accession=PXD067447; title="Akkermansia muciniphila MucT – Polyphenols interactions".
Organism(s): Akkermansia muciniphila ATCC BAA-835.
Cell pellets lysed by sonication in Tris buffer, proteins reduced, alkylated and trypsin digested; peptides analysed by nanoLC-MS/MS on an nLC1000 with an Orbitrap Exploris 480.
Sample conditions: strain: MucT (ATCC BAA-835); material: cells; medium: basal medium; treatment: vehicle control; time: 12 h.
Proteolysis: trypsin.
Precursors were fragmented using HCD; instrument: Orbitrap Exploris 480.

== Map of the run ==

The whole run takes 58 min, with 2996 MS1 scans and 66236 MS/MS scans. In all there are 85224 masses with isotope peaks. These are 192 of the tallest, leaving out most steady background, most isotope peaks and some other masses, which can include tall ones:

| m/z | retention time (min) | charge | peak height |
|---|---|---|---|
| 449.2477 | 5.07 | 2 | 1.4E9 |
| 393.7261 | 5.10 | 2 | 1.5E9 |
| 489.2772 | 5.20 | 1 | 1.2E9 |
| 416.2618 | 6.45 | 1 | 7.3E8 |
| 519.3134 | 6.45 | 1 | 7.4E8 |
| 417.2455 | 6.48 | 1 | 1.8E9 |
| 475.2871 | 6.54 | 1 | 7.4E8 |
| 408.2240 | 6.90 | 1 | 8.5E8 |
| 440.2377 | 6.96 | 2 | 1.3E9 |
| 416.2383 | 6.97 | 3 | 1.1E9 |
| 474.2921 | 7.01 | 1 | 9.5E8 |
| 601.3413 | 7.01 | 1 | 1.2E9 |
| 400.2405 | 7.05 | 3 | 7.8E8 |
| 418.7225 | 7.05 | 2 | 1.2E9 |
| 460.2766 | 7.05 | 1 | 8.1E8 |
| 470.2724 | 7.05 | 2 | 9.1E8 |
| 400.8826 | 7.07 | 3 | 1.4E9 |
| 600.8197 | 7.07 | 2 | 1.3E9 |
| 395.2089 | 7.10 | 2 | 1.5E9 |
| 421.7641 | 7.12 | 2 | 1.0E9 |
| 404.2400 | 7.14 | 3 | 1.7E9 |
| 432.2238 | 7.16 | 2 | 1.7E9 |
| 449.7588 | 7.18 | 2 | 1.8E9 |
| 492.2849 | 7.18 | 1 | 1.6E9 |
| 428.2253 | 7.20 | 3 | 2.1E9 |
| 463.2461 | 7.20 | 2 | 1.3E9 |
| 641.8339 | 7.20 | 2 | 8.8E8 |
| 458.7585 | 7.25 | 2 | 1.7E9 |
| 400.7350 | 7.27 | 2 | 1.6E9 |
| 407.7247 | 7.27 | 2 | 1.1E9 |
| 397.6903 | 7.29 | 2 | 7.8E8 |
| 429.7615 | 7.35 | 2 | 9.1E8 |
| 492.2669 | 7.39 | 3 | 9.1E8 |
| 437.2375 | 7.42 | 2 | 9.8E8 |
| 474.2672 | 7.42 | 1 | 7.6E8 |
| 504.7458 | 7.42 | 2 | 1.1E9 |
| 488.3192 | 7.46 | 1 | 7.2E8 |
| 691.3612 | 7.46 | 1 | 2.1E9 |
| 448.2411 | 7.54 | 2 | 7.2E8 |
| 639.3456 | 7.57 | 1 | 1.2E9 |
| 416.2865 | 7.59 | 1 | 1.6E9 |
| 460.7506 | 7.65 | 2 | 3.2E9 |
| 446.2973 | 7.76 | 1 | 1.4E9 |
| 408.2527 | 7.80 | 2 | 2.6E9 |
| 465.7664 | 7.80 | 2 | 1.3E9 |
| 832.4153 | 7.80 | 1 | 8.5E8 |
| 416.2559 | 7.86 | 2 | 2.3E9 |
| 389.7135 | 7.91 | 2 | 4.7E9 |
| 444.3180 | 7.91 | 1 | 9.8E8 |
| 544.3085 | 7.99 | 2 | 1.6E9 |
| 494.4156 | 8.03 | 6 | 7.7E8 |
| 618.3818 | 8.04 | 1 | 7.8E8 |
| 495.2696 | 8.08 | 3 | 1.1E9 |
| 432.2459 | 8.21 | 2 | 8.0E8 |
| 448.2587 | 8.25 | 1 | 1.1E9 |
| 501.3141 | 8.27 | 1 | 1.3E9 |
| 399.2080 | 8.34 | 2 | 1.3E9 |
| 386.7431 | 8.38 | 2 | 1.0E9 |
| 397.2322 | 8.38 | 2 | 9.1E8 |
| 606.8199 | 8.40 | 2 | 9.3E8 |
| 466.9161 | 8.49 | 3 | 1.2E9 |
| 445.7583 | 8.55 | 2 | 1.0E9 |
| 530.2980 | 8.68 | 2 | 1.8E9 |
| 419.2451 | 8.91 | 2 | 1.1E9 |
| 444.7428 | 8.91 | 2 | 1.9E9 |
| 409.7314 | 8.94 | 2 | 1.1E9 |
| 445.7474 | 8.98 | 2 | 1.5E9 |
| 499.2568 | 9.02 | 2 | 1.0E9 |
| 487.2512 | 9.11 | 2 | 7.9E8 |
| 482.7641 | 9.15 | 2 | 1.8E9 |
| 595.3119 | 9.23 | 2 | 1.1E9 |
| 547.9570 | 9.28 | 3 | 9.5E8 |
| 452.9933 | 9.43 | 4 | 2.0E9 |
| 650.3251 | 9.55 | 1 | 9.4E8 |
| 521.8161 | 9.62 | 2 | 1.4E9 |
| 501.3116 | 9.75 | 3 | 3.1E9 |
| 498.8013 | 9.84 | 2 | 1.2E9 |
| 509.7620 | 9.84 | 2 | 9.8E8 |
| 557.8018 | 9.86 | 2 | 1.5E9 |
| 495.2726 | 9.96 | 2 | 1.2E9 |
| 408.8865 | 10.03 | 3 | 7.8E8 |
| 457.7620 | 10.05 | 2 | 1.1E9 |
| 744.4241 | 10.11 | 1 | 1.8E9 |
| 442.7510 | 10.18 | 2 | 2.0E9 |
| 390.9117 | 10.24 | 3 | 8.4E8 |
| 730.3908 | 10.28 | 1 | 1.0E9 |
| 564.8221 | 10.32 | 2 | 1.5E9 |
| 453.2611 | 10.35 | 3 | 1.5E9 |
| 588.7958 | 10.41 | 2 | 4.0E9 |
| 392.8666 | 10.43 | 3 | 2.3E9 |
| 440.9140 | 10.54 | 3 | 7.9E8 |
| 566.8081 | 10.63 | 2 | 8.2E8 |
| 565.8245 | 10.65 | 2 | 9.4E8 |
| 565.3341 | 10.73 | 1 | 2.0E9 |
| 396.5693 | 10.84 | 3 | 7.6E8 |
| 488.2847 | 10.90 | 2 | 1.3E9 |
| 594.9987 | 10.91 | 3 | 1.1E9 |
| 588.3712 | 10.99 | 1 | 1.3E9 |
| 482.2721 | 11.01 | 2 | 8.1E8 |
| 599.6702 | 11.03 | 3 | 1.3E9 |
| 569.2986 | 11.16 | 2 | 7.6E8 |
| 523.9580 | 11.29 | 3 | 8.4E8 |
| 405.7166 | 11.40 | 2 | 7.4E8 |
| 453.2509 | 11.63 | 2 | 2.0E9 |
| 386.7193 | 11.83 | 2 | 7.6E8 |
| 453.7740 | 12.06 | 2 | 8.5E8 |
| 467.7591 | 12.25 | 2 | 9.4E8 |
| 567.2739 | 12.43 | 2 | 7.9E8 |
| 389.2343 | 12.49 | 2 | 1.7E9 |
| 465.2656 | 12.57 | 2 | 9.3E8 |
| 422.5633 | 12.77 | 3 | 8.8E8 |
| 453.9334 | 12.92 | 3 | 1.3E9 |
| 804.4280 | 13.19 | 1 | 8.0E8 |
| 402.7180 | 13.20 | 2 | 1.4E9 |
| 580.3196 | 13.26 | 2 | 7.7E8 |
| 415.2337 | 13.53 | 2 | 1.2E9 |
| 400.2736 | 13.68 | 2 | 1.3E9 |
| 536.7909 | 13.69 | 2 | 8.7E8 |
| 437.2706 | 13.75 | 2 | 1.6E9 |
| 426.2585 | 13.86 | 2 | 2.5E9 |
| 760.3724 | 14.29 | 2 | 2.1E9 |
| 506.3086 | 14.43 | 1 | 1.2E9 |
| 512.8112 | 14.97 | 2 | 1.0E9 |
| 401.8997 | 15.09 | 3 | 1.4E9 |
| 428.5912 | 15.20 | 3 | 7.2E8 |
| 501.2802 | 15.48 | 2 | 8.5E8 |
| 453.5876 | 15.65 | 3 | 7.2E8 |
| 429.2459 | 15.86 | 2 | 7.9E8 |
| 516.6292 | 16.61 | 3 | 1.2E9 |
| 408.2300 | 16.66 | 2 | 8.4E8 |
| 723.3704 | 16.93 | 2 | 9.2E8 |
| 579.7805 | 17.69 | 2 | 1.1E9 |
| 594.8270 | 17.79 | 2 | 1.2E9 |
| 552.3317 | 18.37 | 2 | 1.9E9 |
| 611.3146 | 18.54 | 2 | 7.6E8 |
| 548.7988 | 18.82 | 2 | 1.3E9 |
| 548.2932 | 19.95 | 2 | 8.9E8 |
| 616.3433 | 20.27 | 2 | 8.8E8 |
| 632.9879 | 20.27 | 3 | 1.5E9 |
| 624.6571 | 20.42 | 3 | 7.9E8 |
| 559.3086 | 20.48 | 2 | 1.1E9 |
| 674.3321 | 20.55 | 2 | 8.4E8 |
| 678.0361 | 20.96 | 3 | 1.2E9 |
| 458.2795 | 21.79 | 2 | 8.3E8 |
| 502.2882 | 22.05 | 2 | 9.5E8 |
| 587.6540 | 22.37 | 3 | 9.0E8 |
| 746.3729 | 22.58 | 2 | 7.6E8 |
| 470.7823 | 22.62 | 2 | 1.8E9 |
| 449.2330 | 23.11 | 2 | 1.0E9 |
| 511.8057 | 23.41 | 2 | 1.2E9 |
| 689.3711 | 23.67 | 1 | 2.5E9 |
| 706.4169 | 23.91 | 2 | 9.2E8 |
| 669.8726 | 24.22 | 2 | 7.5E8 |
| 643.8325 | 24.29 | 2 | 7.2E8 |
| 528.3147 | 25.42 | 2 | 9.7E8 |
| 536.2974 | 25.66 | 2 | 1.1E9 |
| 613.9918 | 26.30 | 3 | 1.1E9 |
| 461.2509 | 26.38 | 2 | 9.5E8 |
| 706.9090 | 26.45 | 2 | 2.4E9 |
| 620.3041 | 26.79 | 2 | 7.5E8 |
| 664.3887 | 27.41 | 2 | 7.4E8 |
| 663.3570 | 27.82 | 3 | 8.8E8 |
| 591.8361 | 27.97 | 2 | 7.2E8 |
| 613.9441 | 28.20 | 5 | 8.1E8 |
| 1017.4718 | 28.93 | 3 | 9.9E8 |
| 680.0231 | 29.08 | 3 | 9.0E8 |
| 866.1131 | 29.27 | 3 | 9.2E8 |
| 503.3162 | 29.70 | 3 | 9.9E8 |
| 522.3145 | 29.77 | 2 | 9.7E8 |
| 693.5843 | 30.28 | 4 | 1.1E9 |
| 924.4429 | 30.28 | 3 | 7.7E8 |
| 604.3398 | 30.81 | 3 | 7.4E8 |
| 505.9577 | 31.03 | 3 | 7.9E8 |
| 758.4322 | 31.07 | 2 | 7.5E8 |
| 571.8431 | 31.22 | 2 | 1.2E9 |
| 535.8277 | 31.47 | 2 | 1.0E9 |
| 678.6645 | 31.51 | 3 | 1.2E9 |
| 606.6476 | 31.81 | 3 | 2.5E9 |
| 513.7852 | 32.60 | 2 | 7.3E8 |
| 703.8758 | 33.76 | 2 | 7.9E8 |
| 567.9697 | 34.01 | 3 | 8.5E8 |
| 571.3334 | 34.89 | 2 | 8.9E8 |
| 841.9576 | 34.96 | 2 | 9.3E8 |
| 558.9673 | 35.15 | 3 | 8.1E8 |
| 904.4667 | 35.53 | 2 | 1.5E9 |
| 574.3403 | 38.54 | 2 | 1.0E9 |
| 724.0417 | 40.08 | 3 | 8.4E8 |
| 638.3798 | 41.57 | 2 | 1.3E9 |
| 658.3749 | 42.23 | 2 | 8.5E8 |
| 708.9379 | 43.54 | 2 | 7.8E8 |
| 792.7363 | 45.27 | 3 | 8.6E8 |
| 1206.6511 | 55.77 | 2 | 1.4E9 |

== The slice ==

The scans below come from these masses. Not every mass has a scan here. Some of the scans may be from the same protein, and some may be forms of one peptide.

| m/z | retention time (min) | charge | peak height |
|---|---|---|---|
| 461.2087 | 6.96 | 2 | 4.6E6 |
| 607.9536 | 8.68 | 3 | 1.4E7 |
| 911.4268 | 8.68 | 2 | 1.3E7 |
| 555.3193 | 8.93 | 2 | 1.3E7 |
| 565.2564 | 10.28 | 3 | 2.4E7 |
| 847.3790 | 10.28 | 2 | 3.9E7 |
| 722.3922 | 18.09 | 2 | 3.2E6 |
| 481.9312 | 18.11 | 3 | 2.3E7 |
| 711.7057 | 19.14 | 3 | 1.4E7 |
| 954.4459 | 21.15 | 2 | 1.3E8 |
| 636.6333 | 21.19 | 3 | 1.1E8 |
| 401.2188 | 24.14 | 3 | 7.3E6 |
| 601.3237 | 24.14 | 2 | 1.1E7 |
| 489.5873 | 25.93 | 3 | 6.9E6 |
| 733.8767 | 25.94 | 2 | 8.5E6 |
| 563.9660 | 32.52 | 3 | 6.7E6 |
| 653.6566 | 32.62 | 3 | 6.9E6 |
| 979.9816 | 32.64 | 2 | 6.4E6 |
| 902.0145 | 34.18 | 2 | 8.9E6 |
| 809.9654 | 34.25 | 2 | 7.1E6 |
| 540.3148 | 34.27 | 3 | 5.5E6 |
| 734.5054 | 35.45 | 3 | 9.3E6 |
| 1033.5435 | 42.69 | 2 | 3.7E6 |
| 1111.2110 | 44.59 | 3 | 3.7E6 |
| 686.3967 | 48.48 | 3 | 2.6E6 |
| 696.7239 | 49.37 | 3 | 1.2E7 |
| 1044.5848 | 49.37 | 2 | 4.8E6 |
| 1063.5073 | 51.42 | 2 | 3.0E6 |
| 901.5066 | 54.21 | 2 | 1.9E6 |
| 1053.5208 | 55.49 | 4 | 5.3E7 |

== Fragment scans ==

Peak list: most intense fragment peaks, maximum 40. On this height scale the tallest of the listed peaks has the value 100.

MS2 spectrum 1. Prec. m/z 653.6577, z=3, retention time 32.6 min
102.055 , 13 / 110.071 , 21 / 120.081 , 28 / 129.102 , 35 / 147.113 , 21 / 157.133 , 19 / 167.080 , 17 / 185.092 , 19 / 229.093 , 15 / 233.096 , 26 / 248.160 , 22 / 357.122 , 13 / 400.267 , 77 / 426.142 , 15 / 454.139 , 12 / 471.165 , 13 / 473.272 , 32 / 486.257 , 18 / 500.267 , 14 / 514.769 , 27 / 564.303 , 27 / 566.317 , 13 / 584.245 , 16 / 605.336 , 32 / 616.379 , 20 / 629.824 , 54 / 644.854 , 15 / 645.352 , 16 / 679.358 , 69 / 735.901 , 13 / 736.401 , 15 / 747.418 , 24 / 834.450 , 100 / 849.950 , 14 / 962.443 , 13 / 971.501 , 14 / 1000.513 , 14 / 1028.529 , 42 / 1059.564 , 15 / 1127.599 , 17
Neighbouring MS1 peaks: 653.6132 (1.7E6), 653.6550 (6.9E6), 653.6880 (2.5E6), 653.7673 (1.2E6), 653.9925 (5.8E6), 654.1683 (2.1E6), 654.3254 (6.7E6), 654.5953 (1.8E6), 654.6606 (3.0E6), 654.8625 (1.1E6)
Annotation:
a1	102.06
imm. H	110.07
NN internal	229.09
a2	233.10
b3-H2O	357.12
b4-H2O	471.17
y9++	486.26
y10++	514.77
y11++	564.30
b5-H2O	584.25
y6	616.38
y12++	629.82
y13++	679.36
y14++	735.90
y14++ M+1	736.40
y7	747.42
y8	834.45
y16++	849.95
y9	971.50
y10	1028.53
y11	1127.60
Putative peptide: EMNNIVMVGHSMGGLITR (prob. 99%)

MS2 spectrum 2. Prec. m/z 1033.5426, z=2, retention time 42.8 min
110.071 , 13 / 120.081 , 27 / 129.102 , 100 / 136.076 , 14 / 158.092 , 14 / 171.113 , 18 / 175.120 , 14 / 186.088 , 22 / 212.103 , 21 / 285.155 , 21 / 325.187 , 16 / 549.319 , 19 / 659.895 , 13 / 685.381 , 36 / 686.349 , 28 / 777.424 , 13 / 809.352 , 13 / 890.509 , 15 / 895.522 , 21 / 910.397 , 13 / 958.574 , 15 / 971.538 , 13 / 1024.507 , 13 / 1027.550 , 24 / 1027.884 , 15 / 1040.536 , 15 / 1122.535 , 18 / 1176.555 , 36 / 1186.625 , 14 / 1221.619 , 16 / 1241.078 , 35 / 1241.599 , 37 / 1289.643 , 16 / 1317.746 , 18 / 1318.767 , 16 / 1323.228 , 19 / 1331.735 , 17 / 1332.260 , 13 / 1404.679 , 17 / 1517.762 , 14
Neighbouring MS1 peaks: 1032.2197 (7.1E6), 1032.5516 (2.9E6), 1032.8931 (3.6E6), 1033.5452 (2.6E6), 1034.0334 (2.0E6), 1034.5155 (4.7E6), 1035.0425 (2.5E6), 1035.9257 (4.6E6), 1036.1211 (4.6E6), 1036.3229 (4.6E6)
Annotation:
imm. H	110.07
y1-NH3	158.09
b2	171.11
y1	175.12
b5	549.32
b7	777.42
b8	890.51
y10	1176.56
y11	1289.64
y12	1404.68
y13	1517.76
Putative peptide: LGQHLIDLPSDMLEEVTR (prob. 90%)

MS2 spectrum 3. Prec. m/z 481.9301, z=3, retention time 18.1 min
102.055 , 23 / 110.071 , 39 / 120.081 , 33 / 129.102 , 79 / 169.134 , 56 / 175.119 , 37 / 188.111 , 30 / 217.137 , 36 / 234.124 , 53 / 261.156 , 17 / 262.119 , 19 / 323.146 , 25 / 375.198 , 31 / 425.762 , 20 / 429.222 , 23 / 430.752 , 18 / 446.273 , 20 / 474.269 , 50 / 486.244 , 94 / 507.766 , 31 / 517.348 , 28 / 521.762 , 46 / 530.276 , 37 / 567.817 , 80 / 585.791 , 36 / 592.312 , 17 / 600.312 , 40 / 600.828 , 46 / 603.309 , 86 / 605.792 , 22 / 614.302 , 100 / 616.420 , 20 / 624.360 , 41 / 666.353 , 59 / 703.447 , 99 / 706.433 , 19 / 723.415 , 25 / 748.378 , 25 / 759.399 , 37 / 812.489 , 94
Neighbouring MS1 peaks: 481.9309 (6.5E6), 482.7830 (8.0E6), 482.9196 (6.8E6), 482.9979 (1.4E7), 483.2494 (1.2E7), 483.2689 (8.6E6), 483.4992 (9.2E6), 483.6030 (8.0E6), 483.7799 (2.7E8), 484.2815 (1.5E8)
Annotation:
imm. E	102.06
imm. H	110.07
imm. F	120.08
y1-H2O	129.10
a2	217.14
y2	261.16
y4	446.27
b10++	592.31
y6	706.43
Putative peptide: LMNEHIFIGKNK (prob. 90%)

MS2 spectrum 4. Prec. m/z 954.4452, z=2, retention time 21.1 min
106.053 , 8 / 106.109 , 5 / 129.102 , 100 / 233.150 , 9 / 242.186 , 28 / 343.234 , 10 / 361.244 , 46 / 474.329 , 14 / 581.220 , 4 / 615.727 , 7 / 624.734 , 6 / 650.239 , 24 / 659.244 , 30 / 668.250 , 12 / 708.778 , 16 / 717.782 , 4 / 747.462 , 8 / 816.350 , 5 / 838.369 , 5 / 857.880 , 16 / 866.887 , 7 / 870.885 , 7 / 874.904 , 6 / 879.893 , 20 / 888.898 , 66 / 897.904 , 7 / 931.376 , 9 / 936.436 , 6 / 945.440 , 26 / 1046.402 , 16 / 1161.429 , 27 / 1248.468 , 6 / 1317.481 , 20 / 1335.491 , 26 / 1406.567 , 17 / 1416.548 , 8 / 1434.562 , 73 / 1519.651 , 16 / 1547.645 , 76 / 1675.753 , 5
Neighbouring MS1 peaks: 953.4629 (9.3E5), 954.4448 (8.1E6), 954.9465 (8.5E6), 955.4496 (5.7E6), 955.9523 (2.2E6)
Annotation:
y2	233.15
IK internal	242.19
y3-H2O	343.23
y3	361.24
y4	474.33
b11++	581.22
b12-H2O++	615.73
b12++	624.73
b13-H2O++	659.24
b13++	668.25
b14-H2O++	708.78
b14++	717.78
y7	747.46
b8	816.35
b16++	838.37
b17-H2O++	879.89
b17++	888.90
b9	931.38
precursor-H2O++	945.44
b10	1046.40
b11	1161.43
b12	1248.47
b13-H2O	1317.48
b13	1335.49
a14	1406.57
b14-H2O	1416.55
b14	1434.56
a15	1519.65
b15	1547.65
b16	1675.75
Putative peptide: AASAEDRDDDDSSVIKTI (prob. 99%)

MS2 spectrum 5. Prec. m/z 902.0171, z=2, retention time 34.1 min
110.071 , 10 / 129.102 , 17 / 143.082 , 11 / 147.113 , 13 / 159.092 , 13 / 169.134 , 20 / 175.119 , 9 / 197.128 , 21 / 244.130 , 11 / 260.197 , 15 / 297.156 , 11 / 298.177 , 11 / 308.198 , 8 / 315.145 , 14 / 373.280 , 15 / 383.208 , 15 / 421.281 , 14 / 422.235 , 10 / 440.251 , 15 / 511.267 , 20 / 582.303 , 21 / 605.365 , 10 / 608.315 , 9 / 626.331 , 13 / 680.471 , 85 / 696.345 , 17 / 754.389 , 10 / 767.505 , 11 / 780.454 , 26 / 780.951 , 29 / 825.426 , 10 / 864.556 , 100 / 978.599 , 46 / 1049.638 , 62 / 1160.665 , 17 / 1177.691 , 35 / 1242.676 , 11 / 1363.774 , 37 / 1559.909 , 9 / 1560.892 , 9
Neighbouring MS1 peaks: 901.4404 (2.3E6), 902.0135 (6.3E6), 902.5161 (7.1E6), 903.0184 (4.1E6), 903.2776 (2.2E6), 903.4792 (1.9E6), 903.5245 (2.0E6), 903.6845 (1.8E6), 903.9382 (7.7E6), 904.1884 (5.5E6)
Annotation:
y1-H2O	129.10
b2	143.08
y1	147.11
imm. W	159.09
PV-CO internal	169.13
PV internal	197.13
b3	244.13
y2	260.20
TPV internal	298.18
PPI internal	308.20
WQ internal	315.15
y3	373.28
PVW internal	383.21
PPII internal	421.28
b5-H2O	422.24
b5	440.25
PVWQ internal	511.27
PVWQA internal	582.30
PSPPII internal	605.37
b6-H2O	608.32
b6	626.33
y6	680.47
PVWQAN internal	696.35
b7	754.39
y7	767.51
y14++	780.45
y14++ M+1	780.95
b8	825.43
y8	864.56
y9	978.60
y10	1049.64
y11-NH3	1160.67
y11	1177.69
y12	1363.77
y14	1559.91
Putative peptide: AATPVWQANPSPPIILK (prob. 99%)

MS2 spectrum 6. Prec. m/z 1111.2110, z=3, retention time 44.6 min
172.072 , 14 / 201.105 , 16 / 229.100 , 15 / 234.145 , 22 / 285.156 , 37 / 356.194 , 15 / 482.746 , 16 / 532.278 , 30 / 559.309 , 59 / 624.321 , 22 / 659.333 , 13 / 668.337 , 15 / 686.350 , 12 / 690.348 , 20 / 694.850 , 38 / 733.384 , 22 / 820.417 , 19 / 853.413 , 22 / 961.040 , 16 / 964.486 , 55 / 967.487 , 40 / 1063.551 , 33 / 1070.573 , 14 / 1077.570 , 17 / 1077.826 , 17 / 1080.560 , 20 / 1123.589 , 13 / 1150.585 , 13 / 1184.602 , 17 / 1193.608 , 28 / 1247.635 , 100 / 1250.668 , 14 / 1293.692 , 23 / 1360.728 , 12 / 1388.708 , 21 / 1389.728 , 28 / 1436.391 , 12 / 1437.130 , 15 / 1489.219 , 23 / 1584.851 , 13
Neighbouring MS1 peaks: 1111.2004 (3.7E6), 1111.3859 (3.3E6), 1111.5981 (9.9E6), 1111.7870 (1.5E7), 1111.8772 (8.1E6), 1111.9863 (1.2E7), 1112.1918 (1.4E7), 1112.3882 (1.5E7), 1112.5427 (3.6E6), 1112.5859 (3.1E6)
Annotation:
b2	172.07
b3	285.16
b4	356.19
y5-NH3	532.28
y7	733.38
y8	820.42
y9	967.49
y10-NH3	1063.55
y10	1080.56
Putative peptide: NGLAPLNCDEHTLEQLQNNFIFSPSSSVTR (prob. 60%); or something unlisted (prob. 40%)

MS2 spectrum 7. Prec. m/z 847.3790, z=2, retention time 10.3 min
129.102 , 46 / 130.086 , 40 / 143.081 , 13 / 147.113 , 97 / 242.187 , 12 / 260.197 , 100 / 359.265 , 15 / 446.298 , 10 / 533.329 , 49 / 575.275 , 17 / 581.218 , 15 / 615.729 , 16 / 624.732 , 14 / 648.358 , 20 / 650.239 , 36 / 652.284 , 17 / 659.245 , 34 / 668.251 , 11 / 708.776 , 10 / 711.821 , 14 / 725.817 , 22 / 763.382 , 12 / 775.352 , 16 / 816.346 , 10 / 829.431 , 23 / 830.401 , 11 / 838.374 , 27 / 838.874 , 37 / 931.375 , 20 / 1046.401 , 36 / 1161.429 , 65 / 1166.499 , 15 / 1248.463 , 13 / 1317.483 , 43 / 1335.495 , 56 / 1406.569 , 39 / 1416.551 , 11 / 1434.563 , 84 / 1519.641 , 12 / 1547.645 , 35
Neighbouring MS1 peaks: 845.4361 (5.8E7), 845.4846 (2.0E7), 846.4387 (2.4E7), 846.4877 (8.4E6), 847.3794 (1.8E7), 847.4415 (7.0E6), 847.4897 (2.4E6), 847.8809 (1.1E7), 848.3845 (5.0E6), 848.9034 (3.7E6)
Relative to scan 4, the neutral mass is about 214.13 Da lighter. Shared peaks include scan 4's b11, b11++, b12, b12++, b13, b13++, b14 and b15. Shifted by that mass: that scan's y3 to 147.11 (y1 here), y4 to 260.20 (y2 here), y7 to 533.33 (y5 here).
Annotation:
y1-H2O	129.10
y1-NH3	130.09
b2	143.08
y1	147.11
y2-H2O	242.19
y2	260.20
y3	359.27
y4	446.30
y5	533.33
y10++	575.28
b11++	581.22
b12-H2O++	615.73
b12++	624.73
y6	648.36
b13-H2O++	659.25
b13++	668.25
b14-H2O++	708.78
y7	763.38
b8	816.35
precursor-H2O++	838.37
precursor-NH3++	838.87
b9	931.38
b10	1046.40
b11	1161.43
b12	1248.46
b13-H2O	1317.48
b13	1335.50
a14	1406.57
b14-H2O	1416.55
b14	1434.56
a15	1519.64
b15	1547.65
Putative peptide: AASAEDRDDDDSSVIK (prob. 99%)

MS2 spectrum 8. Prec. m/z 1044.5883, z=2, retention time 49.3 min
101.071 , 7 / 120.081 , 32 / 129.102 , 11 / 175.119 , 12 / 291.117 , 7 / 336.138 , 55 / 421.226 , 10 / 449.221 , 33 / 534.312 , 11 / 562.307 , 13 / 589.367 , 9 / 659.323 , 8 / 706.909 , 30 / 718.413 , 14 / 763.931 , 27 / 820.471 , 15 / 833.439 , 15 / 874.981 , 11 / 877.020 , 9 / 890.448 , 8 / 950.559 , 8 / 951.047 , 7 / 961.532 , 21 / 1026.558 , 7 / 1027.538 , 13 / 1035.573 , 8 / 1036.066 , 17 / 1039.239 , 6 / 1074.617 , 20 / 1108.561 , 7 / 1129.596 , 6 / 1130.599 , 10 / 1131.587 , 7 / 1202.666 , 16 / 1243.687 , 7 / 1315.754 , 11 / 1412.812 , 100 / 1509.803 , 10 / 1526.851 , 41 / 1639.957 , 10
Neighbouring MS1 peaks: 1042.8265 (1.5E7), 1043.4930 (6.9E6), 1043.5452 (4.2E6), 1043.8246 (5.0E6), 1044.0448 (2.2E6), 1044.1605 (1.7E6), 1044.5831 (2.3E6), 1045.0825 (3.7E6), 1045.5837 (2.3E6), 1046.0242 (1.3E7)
Annotation:
imm. Q	101.07
imm. F	120.08
y1	175.12
b3	336.14
a4	421.23
b4	449.22
a5	534.31
b5	562.31
y5	589.37
b6-NH3	659.32
y12++	706.91
y6	718.41
y13++	763.93
y14++	820.47
y7	833.44
y15++	877.02
y16++	950.56
y8	961.53
precursor-H2O++	1035.57
precursor-NH3++	1036.07
y9	1074.62
y10	1202.67
y11	1315.75
y12	1412.81
y13	1526.85
y14	1639.96
Putative peptide: GMFLLNPLQLKDELTSIR (prob. 90%)

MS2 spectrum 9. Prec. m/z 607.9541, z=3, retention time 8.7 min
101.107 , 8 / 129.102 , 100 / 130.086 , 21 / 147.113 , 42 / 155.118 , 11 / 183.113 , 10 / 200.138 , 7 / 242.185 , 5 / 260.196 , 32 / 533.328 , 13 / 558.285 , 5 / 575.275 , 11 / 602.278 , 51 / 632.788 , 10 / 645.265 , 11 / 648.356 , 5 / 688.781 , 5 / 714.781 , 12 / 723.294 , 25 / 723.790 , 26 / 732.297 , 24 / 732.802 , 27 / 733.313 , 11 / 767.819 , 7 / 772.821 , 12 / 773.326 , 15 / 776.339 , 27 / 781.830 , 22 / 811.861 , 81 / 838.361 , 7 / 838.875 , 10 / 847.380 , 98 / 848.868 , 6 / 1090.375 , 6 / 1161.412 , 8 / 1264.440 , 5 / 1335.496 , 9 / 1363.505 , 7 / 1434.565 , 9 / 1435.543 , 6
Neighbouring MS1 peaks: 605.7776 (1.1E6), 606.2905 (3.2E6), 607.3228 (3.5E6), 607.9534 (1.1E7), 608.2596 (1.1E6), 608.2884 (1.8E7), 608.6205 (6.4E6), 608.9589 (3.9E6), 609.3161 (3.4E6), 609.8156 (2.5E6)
Against scan 7, the neutral mass is about 128.10 Da heavier. Recurring here: scan 7's y1, y2, y5, y6 and y10++. Shifted by that mass, divided by the ion's charge: that scan's b11++ to 645.27 (b12++ here), b12++ to 688.78 (b13++ here), b13++ to 732.30 (b14++ here).
Annotation:
a1	101.11
y1-H2O	129.10
y1-NH3	130.09
y1	147.11
b2-NH3	183.11
b2	200.14
y2-H2O	242.19
y2	260.20
y5	533.33
b6	558.29
y10++	575.28
precursor-NH3+++	602.28
y11++	632.79
b12++	645.27
y6	648.36
b13++	688.78
b14-H2O++	723.29
b14-NH3++	723.79
b14++	732.30
b14++ M+1	732.80
b15-H2O++	772.82
b15-H2O++ M+1	773.33
y14++	776.34
b15++	781.83
y15++	811.86
y16++	847.38
Putative peptide: KAASAEDRDDDDSSVIK (prob. 99%)

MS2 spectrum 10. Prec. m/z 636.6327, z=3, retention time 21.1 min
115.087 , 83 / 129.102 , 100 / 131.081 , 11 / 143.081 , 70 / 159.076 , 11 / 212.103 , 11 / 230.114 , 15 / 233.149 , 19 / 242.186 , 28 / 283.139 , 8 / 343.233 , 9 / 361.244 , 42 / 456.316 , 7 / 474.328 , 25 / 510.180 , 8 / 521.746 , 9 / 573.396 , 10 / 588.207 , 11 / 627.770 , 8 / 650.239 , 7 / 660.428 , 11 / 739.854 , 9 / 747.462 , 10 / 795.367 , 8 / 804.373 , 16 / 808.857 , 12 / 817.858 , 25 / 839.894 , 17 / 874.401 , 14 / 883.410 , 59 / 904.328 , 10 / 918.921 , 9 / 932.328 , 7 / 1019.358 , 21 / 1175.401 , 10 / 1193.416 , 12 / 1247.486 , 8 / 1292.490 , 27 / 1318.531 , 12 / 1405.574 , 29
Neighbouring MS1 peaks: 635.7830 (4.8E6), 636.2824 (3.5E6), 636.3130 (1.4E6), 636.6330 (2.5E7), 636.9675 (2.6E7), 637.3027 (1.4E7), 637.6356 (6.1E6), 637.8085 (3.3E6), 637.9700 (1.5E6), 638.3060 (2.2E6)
The same neutral mass as scan 4, in a different charge state and at about the same time. The peaks in common include that scan's y2, y3, y4 and y7.
Annotation:
a2	115.09
AS-CO internal	131.08
b2	143.08
AS internal	159.08
b3-H2O	212.10
b3	230.11
y2	233.15
IK internal	242.19
b4-H2O	283.14
y3-H2O	343.23
y3	361.24
y4-H2O	456.32
y4	474.33
y5	573.40
y6	660.43
y13++	739.85
y7	747.46
y14-H2O++	795.37
y14++	804.37
y15++	839.89
y16-H2O++	874.40
y16++	883.41
y17++	918.92
Putative peptide: AASAEDRDDDDSSVIKTI (prob. 99%)

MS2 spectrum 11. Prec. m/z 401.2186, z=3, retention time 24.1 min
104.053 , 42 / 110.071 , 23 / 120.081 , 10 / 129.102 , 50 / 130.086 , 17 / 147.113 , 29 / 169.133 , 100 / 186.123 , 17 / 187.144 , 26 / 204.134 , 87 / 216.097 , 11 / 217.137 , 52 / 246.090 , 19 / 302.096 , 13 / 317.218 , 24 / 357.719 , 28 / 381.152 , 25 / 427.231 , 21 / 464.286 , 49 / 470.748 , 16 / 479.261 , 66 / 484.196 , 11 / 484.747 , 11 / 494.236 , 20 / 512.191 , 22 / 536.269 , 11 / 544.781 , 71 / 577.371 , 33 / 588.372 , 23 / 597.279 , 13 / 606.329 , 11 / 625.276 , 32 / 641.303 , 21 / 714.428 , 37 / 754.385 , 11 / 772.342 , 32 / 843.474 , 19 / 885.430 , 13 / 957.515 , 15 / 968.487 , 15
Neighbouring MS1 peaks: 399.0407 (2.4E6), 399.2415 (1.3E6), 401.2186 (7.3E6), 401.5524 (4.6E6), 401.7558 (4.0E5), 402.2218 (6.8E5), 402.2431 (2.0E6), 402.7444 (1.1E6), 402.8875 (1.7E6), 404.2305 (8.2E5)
Annotation:
imm. M	104.05
imm. H	110.07
imm. F	120.08
y1-H2O	129.10
y1-NH3	130.09
y1	147.11
y2-H2O	186.12
y2	204.13
a2	217.14
MN internal	246.09
y3	317.22
y6++	357.72
NEH internal	381.15
y4	464.29
y8-NH3++	470.75
y8++	479.26
NEHI internal	494.24
MNEH internal	512.19
y9-NH3++	536.27
y9++	544.78
y5	577.37
a5	597.28
b5	625.28
y6	714.43
y7	843.47
b7	885.43
y8	957.52
Putative peptide: LMNEHIFIGK (prob. 99%)

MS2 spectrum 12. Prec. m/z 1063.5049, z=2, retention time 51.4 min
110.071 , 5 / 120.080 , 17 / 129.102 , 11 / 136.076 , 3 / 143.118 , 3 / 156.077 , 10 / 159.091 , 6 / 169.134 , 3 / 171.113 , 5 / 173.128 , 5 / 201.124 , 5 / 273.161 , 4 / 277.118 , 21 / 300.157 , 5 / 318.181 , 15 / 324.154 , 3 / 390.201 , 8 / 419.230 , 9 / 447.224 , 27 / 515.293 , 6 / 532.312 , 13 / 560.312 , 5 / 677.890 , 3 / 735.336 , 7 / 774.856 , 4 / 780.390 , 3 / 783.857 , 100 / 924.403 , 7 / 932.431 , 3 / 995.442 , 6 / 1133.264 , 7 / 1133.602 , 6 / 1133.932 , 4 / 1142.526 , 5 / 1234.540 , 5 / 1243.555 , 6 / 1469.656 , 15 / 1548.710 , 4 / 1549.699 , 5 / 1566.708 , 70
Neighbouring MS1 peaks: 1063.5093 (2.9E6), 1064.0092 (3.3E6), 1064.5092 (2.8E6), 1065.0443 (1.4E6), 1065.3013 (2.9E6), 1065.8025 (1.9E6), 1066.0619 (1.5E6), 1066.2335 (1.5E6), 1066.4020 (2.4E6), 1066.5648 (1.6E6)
Annotation:
imm. F	120.08
y1-H2O	129.10
a2	143.12
imm. W	159.09
b2	171.11
FE internal	277.12
b3	318.18
PPE internal	324.15
LFE internal	390.20
a4	419.23
b4	447.22
a5	532.31
b5	560.31
y13++	735.34
y14-H2O++	774.86
y14++	783.86
y8	924.40
y9	995.44
y10	1142.53
y11	1243.56
y13	1469.66
y14-H2O	1548.71
y14-NH3	1549.70
y14	1566.71
Putative peptide: GLFELPPETFAGMTMGNWK (prob. 99%)

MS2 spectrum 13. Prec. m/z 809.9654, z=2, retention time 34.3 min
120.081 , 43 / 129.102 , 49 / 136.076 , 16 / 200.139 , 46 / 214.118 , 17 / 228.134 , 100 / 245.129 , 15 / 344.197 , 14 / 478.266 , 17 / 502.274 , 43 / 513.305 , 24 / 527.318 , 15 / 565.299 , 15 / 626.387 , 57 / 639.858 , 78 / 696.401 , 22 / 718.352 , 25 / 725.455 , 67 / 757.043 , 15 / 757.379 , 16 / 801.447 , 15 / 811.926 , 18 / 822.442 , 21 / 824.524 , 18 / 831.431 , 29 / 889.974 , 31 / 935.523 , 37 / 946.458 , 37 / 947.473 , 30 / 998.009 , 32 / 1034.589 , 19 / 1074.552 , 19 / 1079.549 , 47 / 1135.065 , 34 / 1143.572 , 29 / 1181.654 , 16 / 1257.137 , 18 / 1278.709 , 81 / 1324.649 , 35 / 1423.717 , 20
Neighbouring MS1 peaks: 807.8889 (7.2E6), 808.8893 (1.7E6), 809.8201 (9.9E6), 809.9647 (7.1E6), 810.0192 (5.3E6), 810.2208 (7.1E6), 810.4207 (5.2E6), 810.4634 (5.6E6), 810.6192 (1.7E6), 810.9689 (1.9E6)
Annotation:
imm. F	120.08
y1-H2O	129.10
imm. Y	136.08
a2	200.14
b2	228.13
PF internal	245.13
PFV internal	344.20
y4	478.27
y5	565.30
y11++	639.86
y12++	696.40
precursor-NH3++	801.45
y7	822.44
y8	935.52
y9	1034.59
y10	1181.65
y11	1278.71
Putative peptide: LNLPFVIEKSPYAK (prob. 99%)
Likely co-fragmented peptide: VLKDAVVVSSGDDFVNIQYTDGVAKVSYKDLTDAQQR (5+), giving y4 502.27, b5 527.32, b6 626.39, y6 718.35, b7 725.46, b8 824.52, y7 831.43, y8 946.46, y9 1074.55, y11 1324.65, y12 1423.72

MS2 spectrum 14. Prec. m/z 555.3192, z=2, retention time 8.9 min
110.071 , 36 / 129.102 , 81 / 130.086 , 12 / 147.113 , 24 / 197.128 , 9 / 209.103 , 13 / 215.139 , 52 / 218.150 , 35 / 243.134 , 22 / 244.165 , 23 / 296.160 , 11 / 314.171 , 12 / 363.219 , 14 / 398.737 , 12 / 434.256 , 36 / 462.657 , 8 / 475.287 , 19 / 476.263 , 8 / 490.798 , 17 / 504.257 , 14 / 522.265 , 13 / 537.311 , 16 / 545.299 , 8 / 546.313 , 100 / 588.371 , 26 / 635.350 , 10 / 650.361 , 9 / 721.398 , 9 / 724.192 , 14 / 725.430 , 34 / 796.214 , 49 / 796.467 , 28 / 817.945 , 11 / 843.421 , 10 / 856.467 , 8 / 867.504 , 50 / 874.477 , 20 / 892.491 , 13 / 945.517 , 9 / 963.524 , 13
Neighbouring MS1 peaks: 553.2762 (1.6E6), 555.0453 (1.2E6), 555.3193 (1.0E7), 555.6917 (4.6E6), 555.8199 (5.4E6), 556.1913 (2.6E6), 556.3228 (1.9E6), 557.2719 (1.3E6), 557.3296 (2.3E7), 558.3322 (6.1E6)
Annotation:
imm. H	110.07
y1-H2O	129.10
y1-NH3	130.09
y1	147.11
AH internal	209.10
a2	215.14
y2	218.15
b2	243.13
b3-H2O	296.16
b3	314.17
y6++	363.22
y7++	398.74
y8++	434.26
y4	475.29
y9++	490.80
b5-H2O	504.26
b5	522.27
precursor-H2O++	546.31
y5	588.37
b6	635.35
y6	725.43
y7	796.47
y8	867.50
b8-H2O	874.48
b8	892.49
b9-H2O	945.52
b9	963.52
Putative peptide: ELAAHLKEAK (prob. 99%)

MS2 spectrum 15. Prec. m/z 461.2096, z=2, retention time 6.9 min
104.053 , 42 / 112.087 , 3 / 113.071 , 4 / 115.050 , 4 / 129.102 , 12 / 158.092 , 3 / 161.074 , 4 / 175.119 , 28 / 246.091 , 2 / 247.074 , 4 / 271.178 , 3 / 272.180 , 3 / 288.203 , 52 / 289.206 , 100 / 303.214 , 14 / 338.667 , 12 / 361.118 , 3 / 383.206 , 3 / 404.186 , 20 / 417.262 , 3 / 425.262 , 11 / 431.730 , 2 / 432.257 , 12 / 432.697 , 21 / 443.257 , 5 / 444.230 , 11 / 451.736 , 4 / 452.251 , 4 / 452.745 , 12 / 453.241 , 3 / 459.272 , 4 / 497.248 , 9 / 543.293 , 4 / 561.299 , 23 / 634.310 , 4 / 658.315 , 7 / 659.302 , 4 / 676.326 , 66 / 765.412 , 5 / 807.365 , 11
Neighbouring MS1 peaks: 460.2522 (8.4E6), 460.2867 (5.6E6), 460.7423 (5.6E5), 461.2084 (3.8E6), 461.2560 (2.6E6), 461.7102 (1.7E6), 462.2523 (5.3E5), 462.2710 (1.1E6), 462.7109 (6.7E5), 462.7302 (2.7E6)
Annotation:
imm. M	104.05
imm. R-NH3	112.09
b2	115.05
y1-NH3	158.09
y1	175.12
b3	246.09
MD internal	247.07
y2	303.21
y5++	338.67
b4	361.12
y6++	404.19
y3	432.26
y7++	432.70
y4-H2O	543.29
y4	561.30
y5-H2O	658.32
y5-NH3	659.30
y5	676.33
y6	807.37
Putative peptide: GGMDEEKR (prob. 99%)

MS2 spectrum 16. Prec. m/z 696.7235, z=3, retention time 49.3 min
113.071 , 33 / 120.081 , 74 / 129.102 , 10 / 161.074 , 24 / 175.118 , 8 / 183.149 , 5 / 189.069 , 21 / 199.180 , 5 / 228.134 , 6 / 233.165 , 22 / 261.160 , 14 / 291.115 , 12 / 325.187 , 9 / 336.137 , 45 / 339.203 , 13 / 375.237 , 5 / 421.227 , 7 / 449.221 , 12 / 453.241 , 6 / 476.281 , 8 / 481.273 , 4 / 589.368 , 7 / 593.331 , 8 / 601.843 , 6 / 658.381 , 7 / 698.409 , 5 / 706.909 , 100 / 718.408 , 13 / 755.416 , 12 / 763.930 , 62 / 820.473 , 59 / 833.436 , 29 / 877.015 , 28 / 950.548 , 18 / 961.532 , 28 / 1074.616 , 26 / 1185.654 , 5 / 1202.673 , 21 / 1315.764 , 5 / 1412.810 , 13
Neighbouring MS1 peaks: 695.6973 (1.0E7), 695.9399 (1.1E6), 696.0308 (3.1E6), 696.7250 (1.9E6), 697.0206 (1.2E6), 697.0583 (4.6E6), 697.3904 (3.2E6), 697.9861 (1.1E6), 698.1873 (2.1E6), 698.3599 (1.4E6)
The same neutral mass as scan 8, in a different charge state and at about the same time. The peaks in common include scan 8's y10, y11, y12, y12++, y13++, y14++, y15++ and y16++.
Annotation:
imm. F	120.08
a2	161.07
y1	175.12
b2	189.07
LN internal	228.13
FL-CO internal	233.17
FL internal	261.16
LNP internal	325.19
b3	336.14
PLQ internal	339.20
y3	375.24
a4	421.23
b4	449.22
y4	476.28
y8++	481.27
y5	589.37
y10-NH3++	593.33
y10++	601.84
y11++	658.38
y12++	706.91
y6	718.41
y13-NH3++	755.42
y13++	763.93
y14++	820.47
y7	833.44
y15++	877.02
y16++	950.55
y8	961.53
y9	1074.62
y10-NH3	1185.65
y10	1202.67
y11	1315.76
y12	1412.81
Putative peptide: GMFLLNPLQLKDELTSIR (prob. 99%)

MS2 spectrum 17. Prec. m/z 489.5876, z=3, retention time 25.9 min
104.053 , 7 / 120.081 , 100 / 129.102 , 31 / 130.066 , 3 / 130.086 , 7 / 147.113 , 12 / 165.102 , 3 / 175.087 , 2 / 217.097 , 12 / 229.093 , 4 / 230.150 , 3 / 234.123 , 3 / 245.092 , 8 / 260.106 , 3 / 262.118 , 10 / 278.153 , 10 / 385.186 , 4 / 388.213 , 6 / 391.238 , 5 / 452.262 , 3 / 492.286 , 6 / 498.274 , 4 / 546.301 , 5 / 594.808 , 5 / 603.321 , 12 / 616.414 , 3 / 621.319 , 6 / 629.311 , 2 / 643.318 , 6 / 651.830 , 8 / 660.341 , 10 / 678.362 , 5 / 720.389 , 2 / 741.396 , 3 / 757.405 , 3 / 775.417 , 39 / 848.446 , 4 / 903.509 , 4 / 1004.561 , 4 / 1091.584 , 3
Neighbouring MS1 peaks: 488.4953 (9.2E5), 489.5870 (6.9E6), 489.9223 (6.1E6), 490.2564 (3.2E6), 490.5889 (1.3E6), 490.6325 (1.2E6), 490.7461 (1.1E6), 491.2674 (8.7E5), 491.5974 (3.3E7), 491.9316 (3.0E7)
Annotation:
imm. M	104.05
imm. F	120.08
y1-H2O	129.10
y1-NH3	130.09
y1	147.11
NN internal	229.09
TK internal	230.15
a2	234.12
b2-NH3	245.09
b2	262.12
y2	278.15
PWT internal	385.19
y6++	388.21
y3	391.24
y7++	452.26
y4	492.29
PWTL internal	498.27
y9++	546.30
y10-NH3++	594.81
y10++	603.32
PWTLM internal	629.31
y11++	660.34
y5	678.36
y6-H2O	757.41
y6	775.42
y7	903.51
y8	1004.56
y9	1091.58
Putative peptide: FNNSTKPWTLMK (prob. 99%)
Likely co-fragmented peptide: MGAVMFPAR (2+), giving b3 260.11, y5 621.32, y6 720.39, y8 848.45

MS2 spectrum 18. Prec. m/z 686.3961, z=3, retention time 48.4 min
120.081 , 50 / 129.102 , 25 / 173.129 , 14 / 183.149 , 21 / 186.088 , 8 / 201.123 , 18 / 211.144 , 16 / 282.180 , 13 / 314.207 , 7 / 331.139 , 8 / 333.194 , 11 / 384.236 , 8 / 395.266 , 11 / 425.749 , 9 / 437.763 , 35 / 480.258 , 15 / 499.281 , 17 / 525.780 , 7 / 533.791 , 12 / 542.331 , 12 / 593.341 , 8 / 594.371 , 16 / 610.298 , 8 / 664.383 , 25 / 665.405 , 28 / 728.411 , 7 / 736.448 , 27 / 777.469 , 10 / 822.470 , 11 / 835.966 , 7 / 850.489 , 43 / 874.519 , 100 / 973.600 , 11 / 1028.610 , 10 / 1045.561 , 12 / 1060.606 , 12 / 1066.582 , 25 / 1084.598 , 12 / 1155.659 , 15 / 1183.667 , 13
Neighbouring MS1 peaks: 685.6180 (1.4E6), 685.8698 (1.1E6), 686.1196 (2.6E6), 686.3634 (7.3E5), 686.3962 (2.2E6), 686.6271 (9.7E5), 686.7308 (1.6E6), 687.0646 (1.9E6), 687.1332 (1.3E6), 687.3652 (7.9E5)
Annotation:
b2-NH3++	120.08
y1-H2O	129.10
PL-CO internal	183.15
AN internal	186.09
PL internal	211.14
PLA internal	282.18
y2	333.19
b3	384.24
PIAL internal	395.27
b8++	425.75
y7++	437.76
y3	480.26
b9++	499.28
b10-H2O++	533.79
PIALF internal	542.33
y4	593.34
b5	594.37
y5	664.38
b6	665.41
PIALFW internal	728.41
b7	736.45
y6	777.47
b8	850.49
y7	874.52
y8	973.60
y9	1060.61
b10-H2O	1066.58
b10	1084.60
a11	1155.66
b11	1183.67
Putative peptide: VRQPLAANFSVPIALFWK (prob. 99%)

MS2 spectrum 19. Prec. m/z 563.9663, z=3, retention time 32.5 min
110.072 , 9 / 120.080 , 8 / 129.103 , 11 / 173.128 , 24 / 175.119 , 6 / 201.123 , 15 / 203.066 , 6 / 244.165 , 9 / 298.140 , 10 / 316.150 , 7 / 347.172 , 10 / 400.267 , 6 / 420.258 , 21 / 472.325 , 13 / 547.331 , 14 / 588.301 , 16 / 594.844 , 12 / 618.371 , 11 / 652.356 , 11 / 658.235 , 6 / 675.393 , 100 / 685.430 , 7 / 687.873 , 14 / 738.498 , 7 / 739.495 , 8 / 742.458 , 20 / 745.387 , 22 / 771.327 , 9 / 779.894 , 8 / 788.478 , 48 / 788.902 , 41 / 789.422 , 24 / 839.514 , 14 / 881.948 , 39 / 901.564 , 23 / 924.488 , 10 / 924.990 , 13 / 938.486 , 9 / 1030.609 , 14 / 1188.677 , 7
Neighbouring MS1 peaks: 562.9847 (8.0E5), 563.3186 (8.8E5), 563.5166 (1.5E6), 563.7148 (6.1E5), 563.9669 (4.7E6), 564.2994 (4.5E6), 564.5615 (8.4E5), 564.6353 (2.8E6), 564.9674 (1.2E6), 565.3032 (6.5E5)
Annotation:
imm. F	120.08
y1-H2O	129.10
a2	173.13
b2	201.12
SD internal	203.07
y2	244.17
b3-H2O	298.14
b3	316.15
y3	400.27
y4	547.33
y11++	594.84
y5	618.37
y12++	652.36
y6	675.39
y13++	687.87
y14++	745.39
y15-H2O++	779.89
y7	788.48
y15++	788.90
y8	901.56
y9	1030.61
y11	1188.68
Putative peptide: LSDADGTELLGAFRPK (prob. 99%)

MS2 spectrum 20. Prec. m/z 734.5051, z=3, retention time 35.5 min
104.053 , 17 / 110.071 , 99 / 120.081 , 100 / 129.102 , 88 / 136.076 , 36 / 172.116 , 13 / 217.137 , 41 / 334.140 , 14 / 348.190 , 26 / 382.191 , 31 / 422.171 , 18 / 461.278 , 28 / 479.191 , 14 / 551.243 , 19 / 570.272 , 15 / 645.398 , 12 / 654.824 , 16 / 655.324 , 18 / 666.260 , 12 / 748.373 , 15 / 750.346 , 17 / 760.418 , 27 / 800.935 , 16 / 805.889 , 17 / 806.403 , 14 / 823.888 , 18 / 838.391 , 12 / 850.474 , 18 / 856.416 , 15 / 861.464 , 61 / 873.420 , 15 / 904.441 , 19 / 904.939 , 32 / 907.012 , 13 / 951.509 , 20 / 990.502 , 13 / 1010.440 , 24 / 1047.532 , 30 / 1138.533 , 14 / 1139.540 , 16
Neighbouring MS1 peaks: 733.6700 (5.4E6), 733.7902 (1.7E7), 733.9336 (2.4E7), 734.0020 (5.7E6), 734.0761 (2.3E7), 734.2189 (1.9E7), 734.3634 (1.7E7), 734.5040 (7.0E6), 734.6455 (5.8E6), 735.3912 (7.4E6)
Annotation: -
Putative peptide: unknown

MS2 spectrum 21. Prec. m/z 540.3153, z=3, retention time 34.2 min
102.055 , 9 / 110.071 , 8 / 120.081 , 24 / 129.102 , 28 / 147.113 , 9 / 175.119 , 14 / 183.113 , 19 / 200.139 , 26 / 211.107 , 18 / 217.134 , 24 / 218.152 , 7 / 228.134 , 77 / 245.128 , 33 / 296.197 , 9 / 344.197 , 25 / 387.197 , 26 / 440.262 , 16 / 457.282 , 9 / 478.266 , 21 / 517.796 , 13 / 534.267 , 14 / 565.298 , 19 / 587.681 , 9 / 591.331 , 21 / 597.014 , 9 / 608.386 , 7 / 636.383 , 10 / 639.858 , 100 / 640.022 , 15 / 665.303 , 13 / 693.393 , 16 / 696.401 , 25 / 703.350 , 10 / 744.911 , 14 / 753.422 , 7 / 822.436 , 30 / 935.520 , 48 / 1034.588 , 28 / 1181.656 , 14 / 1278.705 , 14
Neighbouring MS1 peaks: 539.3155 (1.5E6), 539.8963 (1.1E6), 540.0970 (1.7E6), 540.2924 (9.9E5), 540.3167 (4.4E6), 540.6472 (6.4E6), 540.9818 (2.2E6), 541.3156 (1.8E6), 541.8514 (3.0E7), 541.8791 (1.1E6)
Same neutral mass as scan 13, at another charge and at about the same time. Shared peaks include scan 13's y5, y7, y8, y9, y10, y11, y11++ and y12++.
Annotation:
imm. E	102.06
imm. F	120.08
y1-H2O	129.10
y1	147.11
a2	200.14
b2-NH3	211.11
PF-CO internal	217.13
y2	218.15
b2	228.13
PF internal	245.13
PFV internal	344.20
LPFV internal	457.28
y4	478.27
y9++	517.80
y5	565.30
y10++	591.33
y11++	639.86
y6	693.39
y12++	696.40
y13-NH3++	744.91
y13++	753.42
y7	822.44
y8	935.52
y9	1034.59
y10	1181.66
y11	1278.71
Putative peptide: LNLPFVIEKSPYAK (prob. 90%)

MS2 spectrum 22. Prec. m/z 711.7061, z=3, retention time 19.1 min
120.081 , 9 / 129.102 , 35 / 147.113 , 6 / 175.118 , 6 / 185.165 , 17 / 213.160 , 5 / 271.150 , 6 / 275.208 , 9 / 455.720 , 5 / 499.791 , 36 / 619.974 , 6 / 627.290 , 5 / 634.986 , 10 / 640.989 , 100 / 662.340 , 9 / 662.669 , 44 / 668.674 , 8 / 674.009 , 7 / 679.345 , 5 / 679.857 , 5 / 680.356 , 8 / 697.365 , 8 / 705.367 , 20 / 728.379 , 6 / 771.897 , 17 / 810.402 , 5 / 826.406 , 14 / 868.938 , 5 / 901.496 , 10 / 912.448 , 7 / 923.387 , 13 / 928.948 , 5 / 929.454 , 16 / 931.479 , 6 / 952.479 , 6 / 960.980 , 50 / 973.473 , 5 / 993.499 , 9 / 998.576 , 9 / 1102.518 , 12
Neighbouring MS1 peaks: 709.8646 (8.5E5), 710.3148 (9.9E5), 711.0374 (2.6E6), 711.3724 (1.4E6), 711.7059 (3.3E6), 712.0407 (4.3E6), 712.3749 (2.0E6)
Annotation:
y1	175.12
a2	185.17
b2	213.16
y9++	499.79
y18+++	640.99
y19+++	674.01
y13++	728.38
y14++	771.90
y16++	868.94
y17++	912.45
y18++	960.98
y9	998.58
Putative peptide: IVPSGHSVQDDPASAVELRR (prob. 90%)
Likely co-fragmented peptide: NRPSLEEFEKKMETHKK (3+), giving y1 147.11, b2 271.15, y2 275.21, b6 697.37, b7 826.41, y7 901.50, b8 973.47, b9 1102.52

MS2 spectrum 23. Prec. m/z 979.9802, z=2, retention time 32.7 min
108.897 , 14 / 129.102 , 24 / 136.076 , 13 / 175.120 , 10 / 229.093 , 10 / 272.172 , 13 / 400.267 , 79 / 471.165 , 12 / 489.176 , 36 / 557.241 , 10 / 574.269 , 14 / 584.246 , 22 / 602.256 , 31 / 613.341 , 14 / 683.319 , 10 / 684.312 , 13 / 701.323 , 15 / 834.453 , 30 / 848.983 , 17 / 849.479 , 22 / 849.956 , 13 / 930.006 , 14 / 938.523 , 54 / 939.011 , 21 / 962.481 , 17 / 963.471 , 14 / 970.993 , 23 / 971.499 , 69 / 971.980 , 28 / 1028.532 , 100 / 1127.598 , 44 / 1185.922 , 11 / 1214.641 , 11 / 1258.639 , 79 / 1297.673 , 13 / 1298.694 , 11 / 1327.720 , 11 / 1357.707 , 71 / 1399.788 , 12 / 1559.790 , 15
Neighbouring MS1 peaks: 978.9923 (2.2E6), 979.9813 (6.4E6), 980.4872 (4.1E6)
The same neutral mass as scan 1, in a different charge state and at about the same time. Recurring here: scan 1's y8, y9, y10, y11 and y16++.
Annotation:
y1	175.12
NN internal	229.09
b4-H2O	471.17
b4	489.18
a5	574.27
b5-H2O	584.25
b5	602.26
b6-H2O	683.32
b6-NH3	684.31
b6	701.32
y8	834.45
y16++	849.96
precursor-H2O++	970.99
y9	971.50
y10	1028.53
y11	1127.60
y12	1258.64
y13	1357.71
Putative peptide: EMNNIVMVGHSMGGLITR (prob. 90%)

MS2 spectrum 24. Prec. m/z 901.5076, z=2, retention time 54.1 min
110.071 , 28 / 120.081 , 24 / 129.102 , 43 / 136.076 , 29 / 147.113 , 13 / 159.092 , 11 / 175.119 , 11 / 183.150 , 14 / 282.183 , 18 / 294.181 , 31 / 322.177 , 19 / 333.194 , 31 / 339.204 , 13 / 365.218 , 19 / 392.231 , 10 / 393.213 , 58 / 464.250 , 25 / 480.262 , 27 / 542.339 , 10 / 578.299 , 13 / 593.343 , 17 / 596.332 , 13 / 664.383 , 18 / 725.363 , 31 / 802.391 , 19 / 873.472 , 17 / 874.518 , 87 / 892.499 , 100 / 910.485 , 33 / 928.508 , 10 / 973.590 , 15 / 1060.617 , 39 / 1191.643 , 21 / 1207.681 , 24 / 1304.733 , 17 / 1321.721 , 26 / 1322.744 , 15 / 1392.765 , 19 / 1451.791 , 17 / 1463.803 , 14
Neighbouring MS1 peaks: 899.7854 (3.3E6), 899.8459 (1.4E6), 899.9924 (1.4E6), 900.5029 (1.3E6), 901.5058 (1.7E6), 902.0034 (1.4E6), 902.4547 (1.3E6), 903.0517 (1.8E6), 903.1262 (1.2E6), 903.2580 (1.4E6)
Compared with scan 18, the neutral mass is about 255.17 Da lighter. The peaks in common include scan 18's y2, y3, y4, y5, y7, y8 and y9. Shifted by that mass: that scan's b5 to 339.20 (b3 here).
Annotation:
imm. F	120.08
y1-H2O	129.10
y1	147.11
imm. W	159.09
PLA internal	282.18
b3-NH3	322.18
y2	333.19
b3	339.20
b4-H2O	392.23
b4-NH3	393.21
b5-NH3	464.25
y3	480.26
b6-NH3	578.30
y4	593.34
y5	664.38
b7-NH3	725.36
y7	874.52
precursor-H2O++	892.50
b9-H2O	910.49
y8	973.59
y9	1060.62
b12-H2O	1191.64
y10	1207.68
b13-H2O	1304.73
y11	1321.72
b13	1322.74
y12	1392.77
b14-H2O	1451.79
y13	1463.80
Putative peptide: QPLAANFSVPIALFWK (prob. 99%)

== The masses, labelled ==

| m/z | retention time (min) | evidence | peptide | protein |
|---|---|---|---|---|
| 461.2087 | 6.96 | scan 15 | GGMDEEKR | Alpha/beta hydrolase (B2UM89) |
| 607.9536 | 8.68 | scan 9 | KAASAEDRDDDDSSVIK | Uncharacterized protein (B2ULS6) |
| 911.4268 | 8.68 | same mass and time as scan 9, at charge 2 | KAASAEDRDDDDSSVIK | Uncharacterized protein (B2ULS6) |
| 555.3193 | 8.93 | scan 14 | ELAAHLKEAK | Alpha/beta hydrolase (B2UM89) |
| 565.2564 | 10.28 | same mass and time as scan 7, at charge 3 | AASAEDRDDDDSSVIK | Uncharacterized protein (B2ULS6) |
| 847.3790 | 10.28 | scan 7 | AASAEDRDDDDSSVIK | Uncharacterized protein (B2ULS6) |
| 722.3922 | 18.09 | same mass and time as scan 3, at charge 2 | LMNEHIFIGKNK | Alpha/beta hydrolase (B2UM89) |
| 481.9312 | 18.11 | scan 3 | LMNEHIFIGKNK | Alpha/beta hydrolase (B2UM89) |
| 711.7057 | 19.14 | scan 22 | IVPSGHSVQDDPASAVELRR | Alpha/beta hydrolase (B2UM89) |
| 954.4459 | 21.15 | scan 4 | AASAEDRDDDDSSVIKTI | Uncharacterized protein (B2ULS6) |
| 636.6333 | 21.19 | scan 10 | AASAEDRDDDDSSVIKTI | Uncharacterized protein (B2ULS6) |
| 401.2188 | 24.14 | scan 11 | LMNEHIFIGK | Alpha/beta hydrolase (B2UM89) |
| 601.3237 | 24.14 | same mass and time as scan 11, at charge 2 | LMNEHIFIGK | Alpha/beta hydrolase (B2UM89) |
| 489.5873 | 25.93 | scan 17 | FNNSTKPWTLMK | Alpha/beta hydrolase (B2UM89) |
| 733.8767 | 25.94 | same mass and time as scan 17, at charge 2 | FNNSTKPWTLMK | Alpha/beta hydrolase (B2UM89) |
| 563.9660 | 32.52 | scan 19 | LSDADGTELLGAFRPK | Alpha/beta hydrolase (B2UM89) |
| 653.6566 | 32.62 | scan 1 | EMNNIVMVGHSMGGLITR | Alpha/beta hydrolase (B2UM89) |
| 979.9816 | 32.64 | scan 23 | EMNNIVMVGHSMGGLITR | Alpha/beta hydrolase (B2UM89) |
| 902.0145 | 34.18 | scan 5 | AATPVWQANPSPPIILK | Alpha/beta hydrolase (B2UM89) |
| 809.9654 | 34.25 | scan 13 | LNLPFVIEKSPYAK | Alpha/beta hydrolase (B2UM89) |
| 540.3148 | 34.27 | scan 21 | LNLPFVIEKSPYAK | Alpha/beta hydrolase (B2UM89) |
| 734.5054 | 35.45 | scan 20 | unknown | - |
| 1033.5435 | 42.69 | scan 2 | LGQHLIDLPSDMLEEVTR | Alpha/beta hydrolase (B2UM89) |
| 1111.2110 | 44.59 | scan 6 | NGLAPLNCDEHTLEQLQNNFIFSPSSSVTR (uncertain) | Alpha/beta hydrolase (B2UM89), if the peptide is right |
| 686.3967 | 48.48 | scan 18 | VRQPLAANFSVPIALFWK | Alpha/beta hydrolase (B2UM89) |
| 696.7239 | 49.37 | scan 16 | GMFLLNPLQLKDELTSIR | Alpha/beta hydrolase (B2UM89) |
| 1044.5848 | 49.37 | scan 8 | GMFLLNPLQLKDELTSIR | Alpha/beta hydrolase (B2UM89) |
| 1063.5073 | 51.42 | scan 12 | GLFELPPETFAGMTMGNWK | Alpha/beta hydrolase (B2UM89) |
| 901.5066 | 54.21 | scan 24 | QPLAANFSVPIALFWK | Alpha/beta hydrolase (B2UM89) |
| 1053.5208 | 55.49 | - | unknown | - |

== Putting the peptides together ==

- Scans 1, 2, 3, 5, 8, 11, 12, 13, 14, 15, 16, 17, 18, 19, 21, 22, 23 and 24: 15 peptides of Alpha/beta hydrolase (Amuc_0194, B2UM89). These scans cover residues 70-79, 82-103, 185-230, 320-368, 419-436, 443-460, 518-537 and 559-575 of its 577 residues. Scan 6 may belong here too.
- Scans 4, 7, 9 and 10: 3 peptides of Uncharacterized protein (Amuc_0126, B2ULS6). These scans cover residues 751-769 of its 769 residues.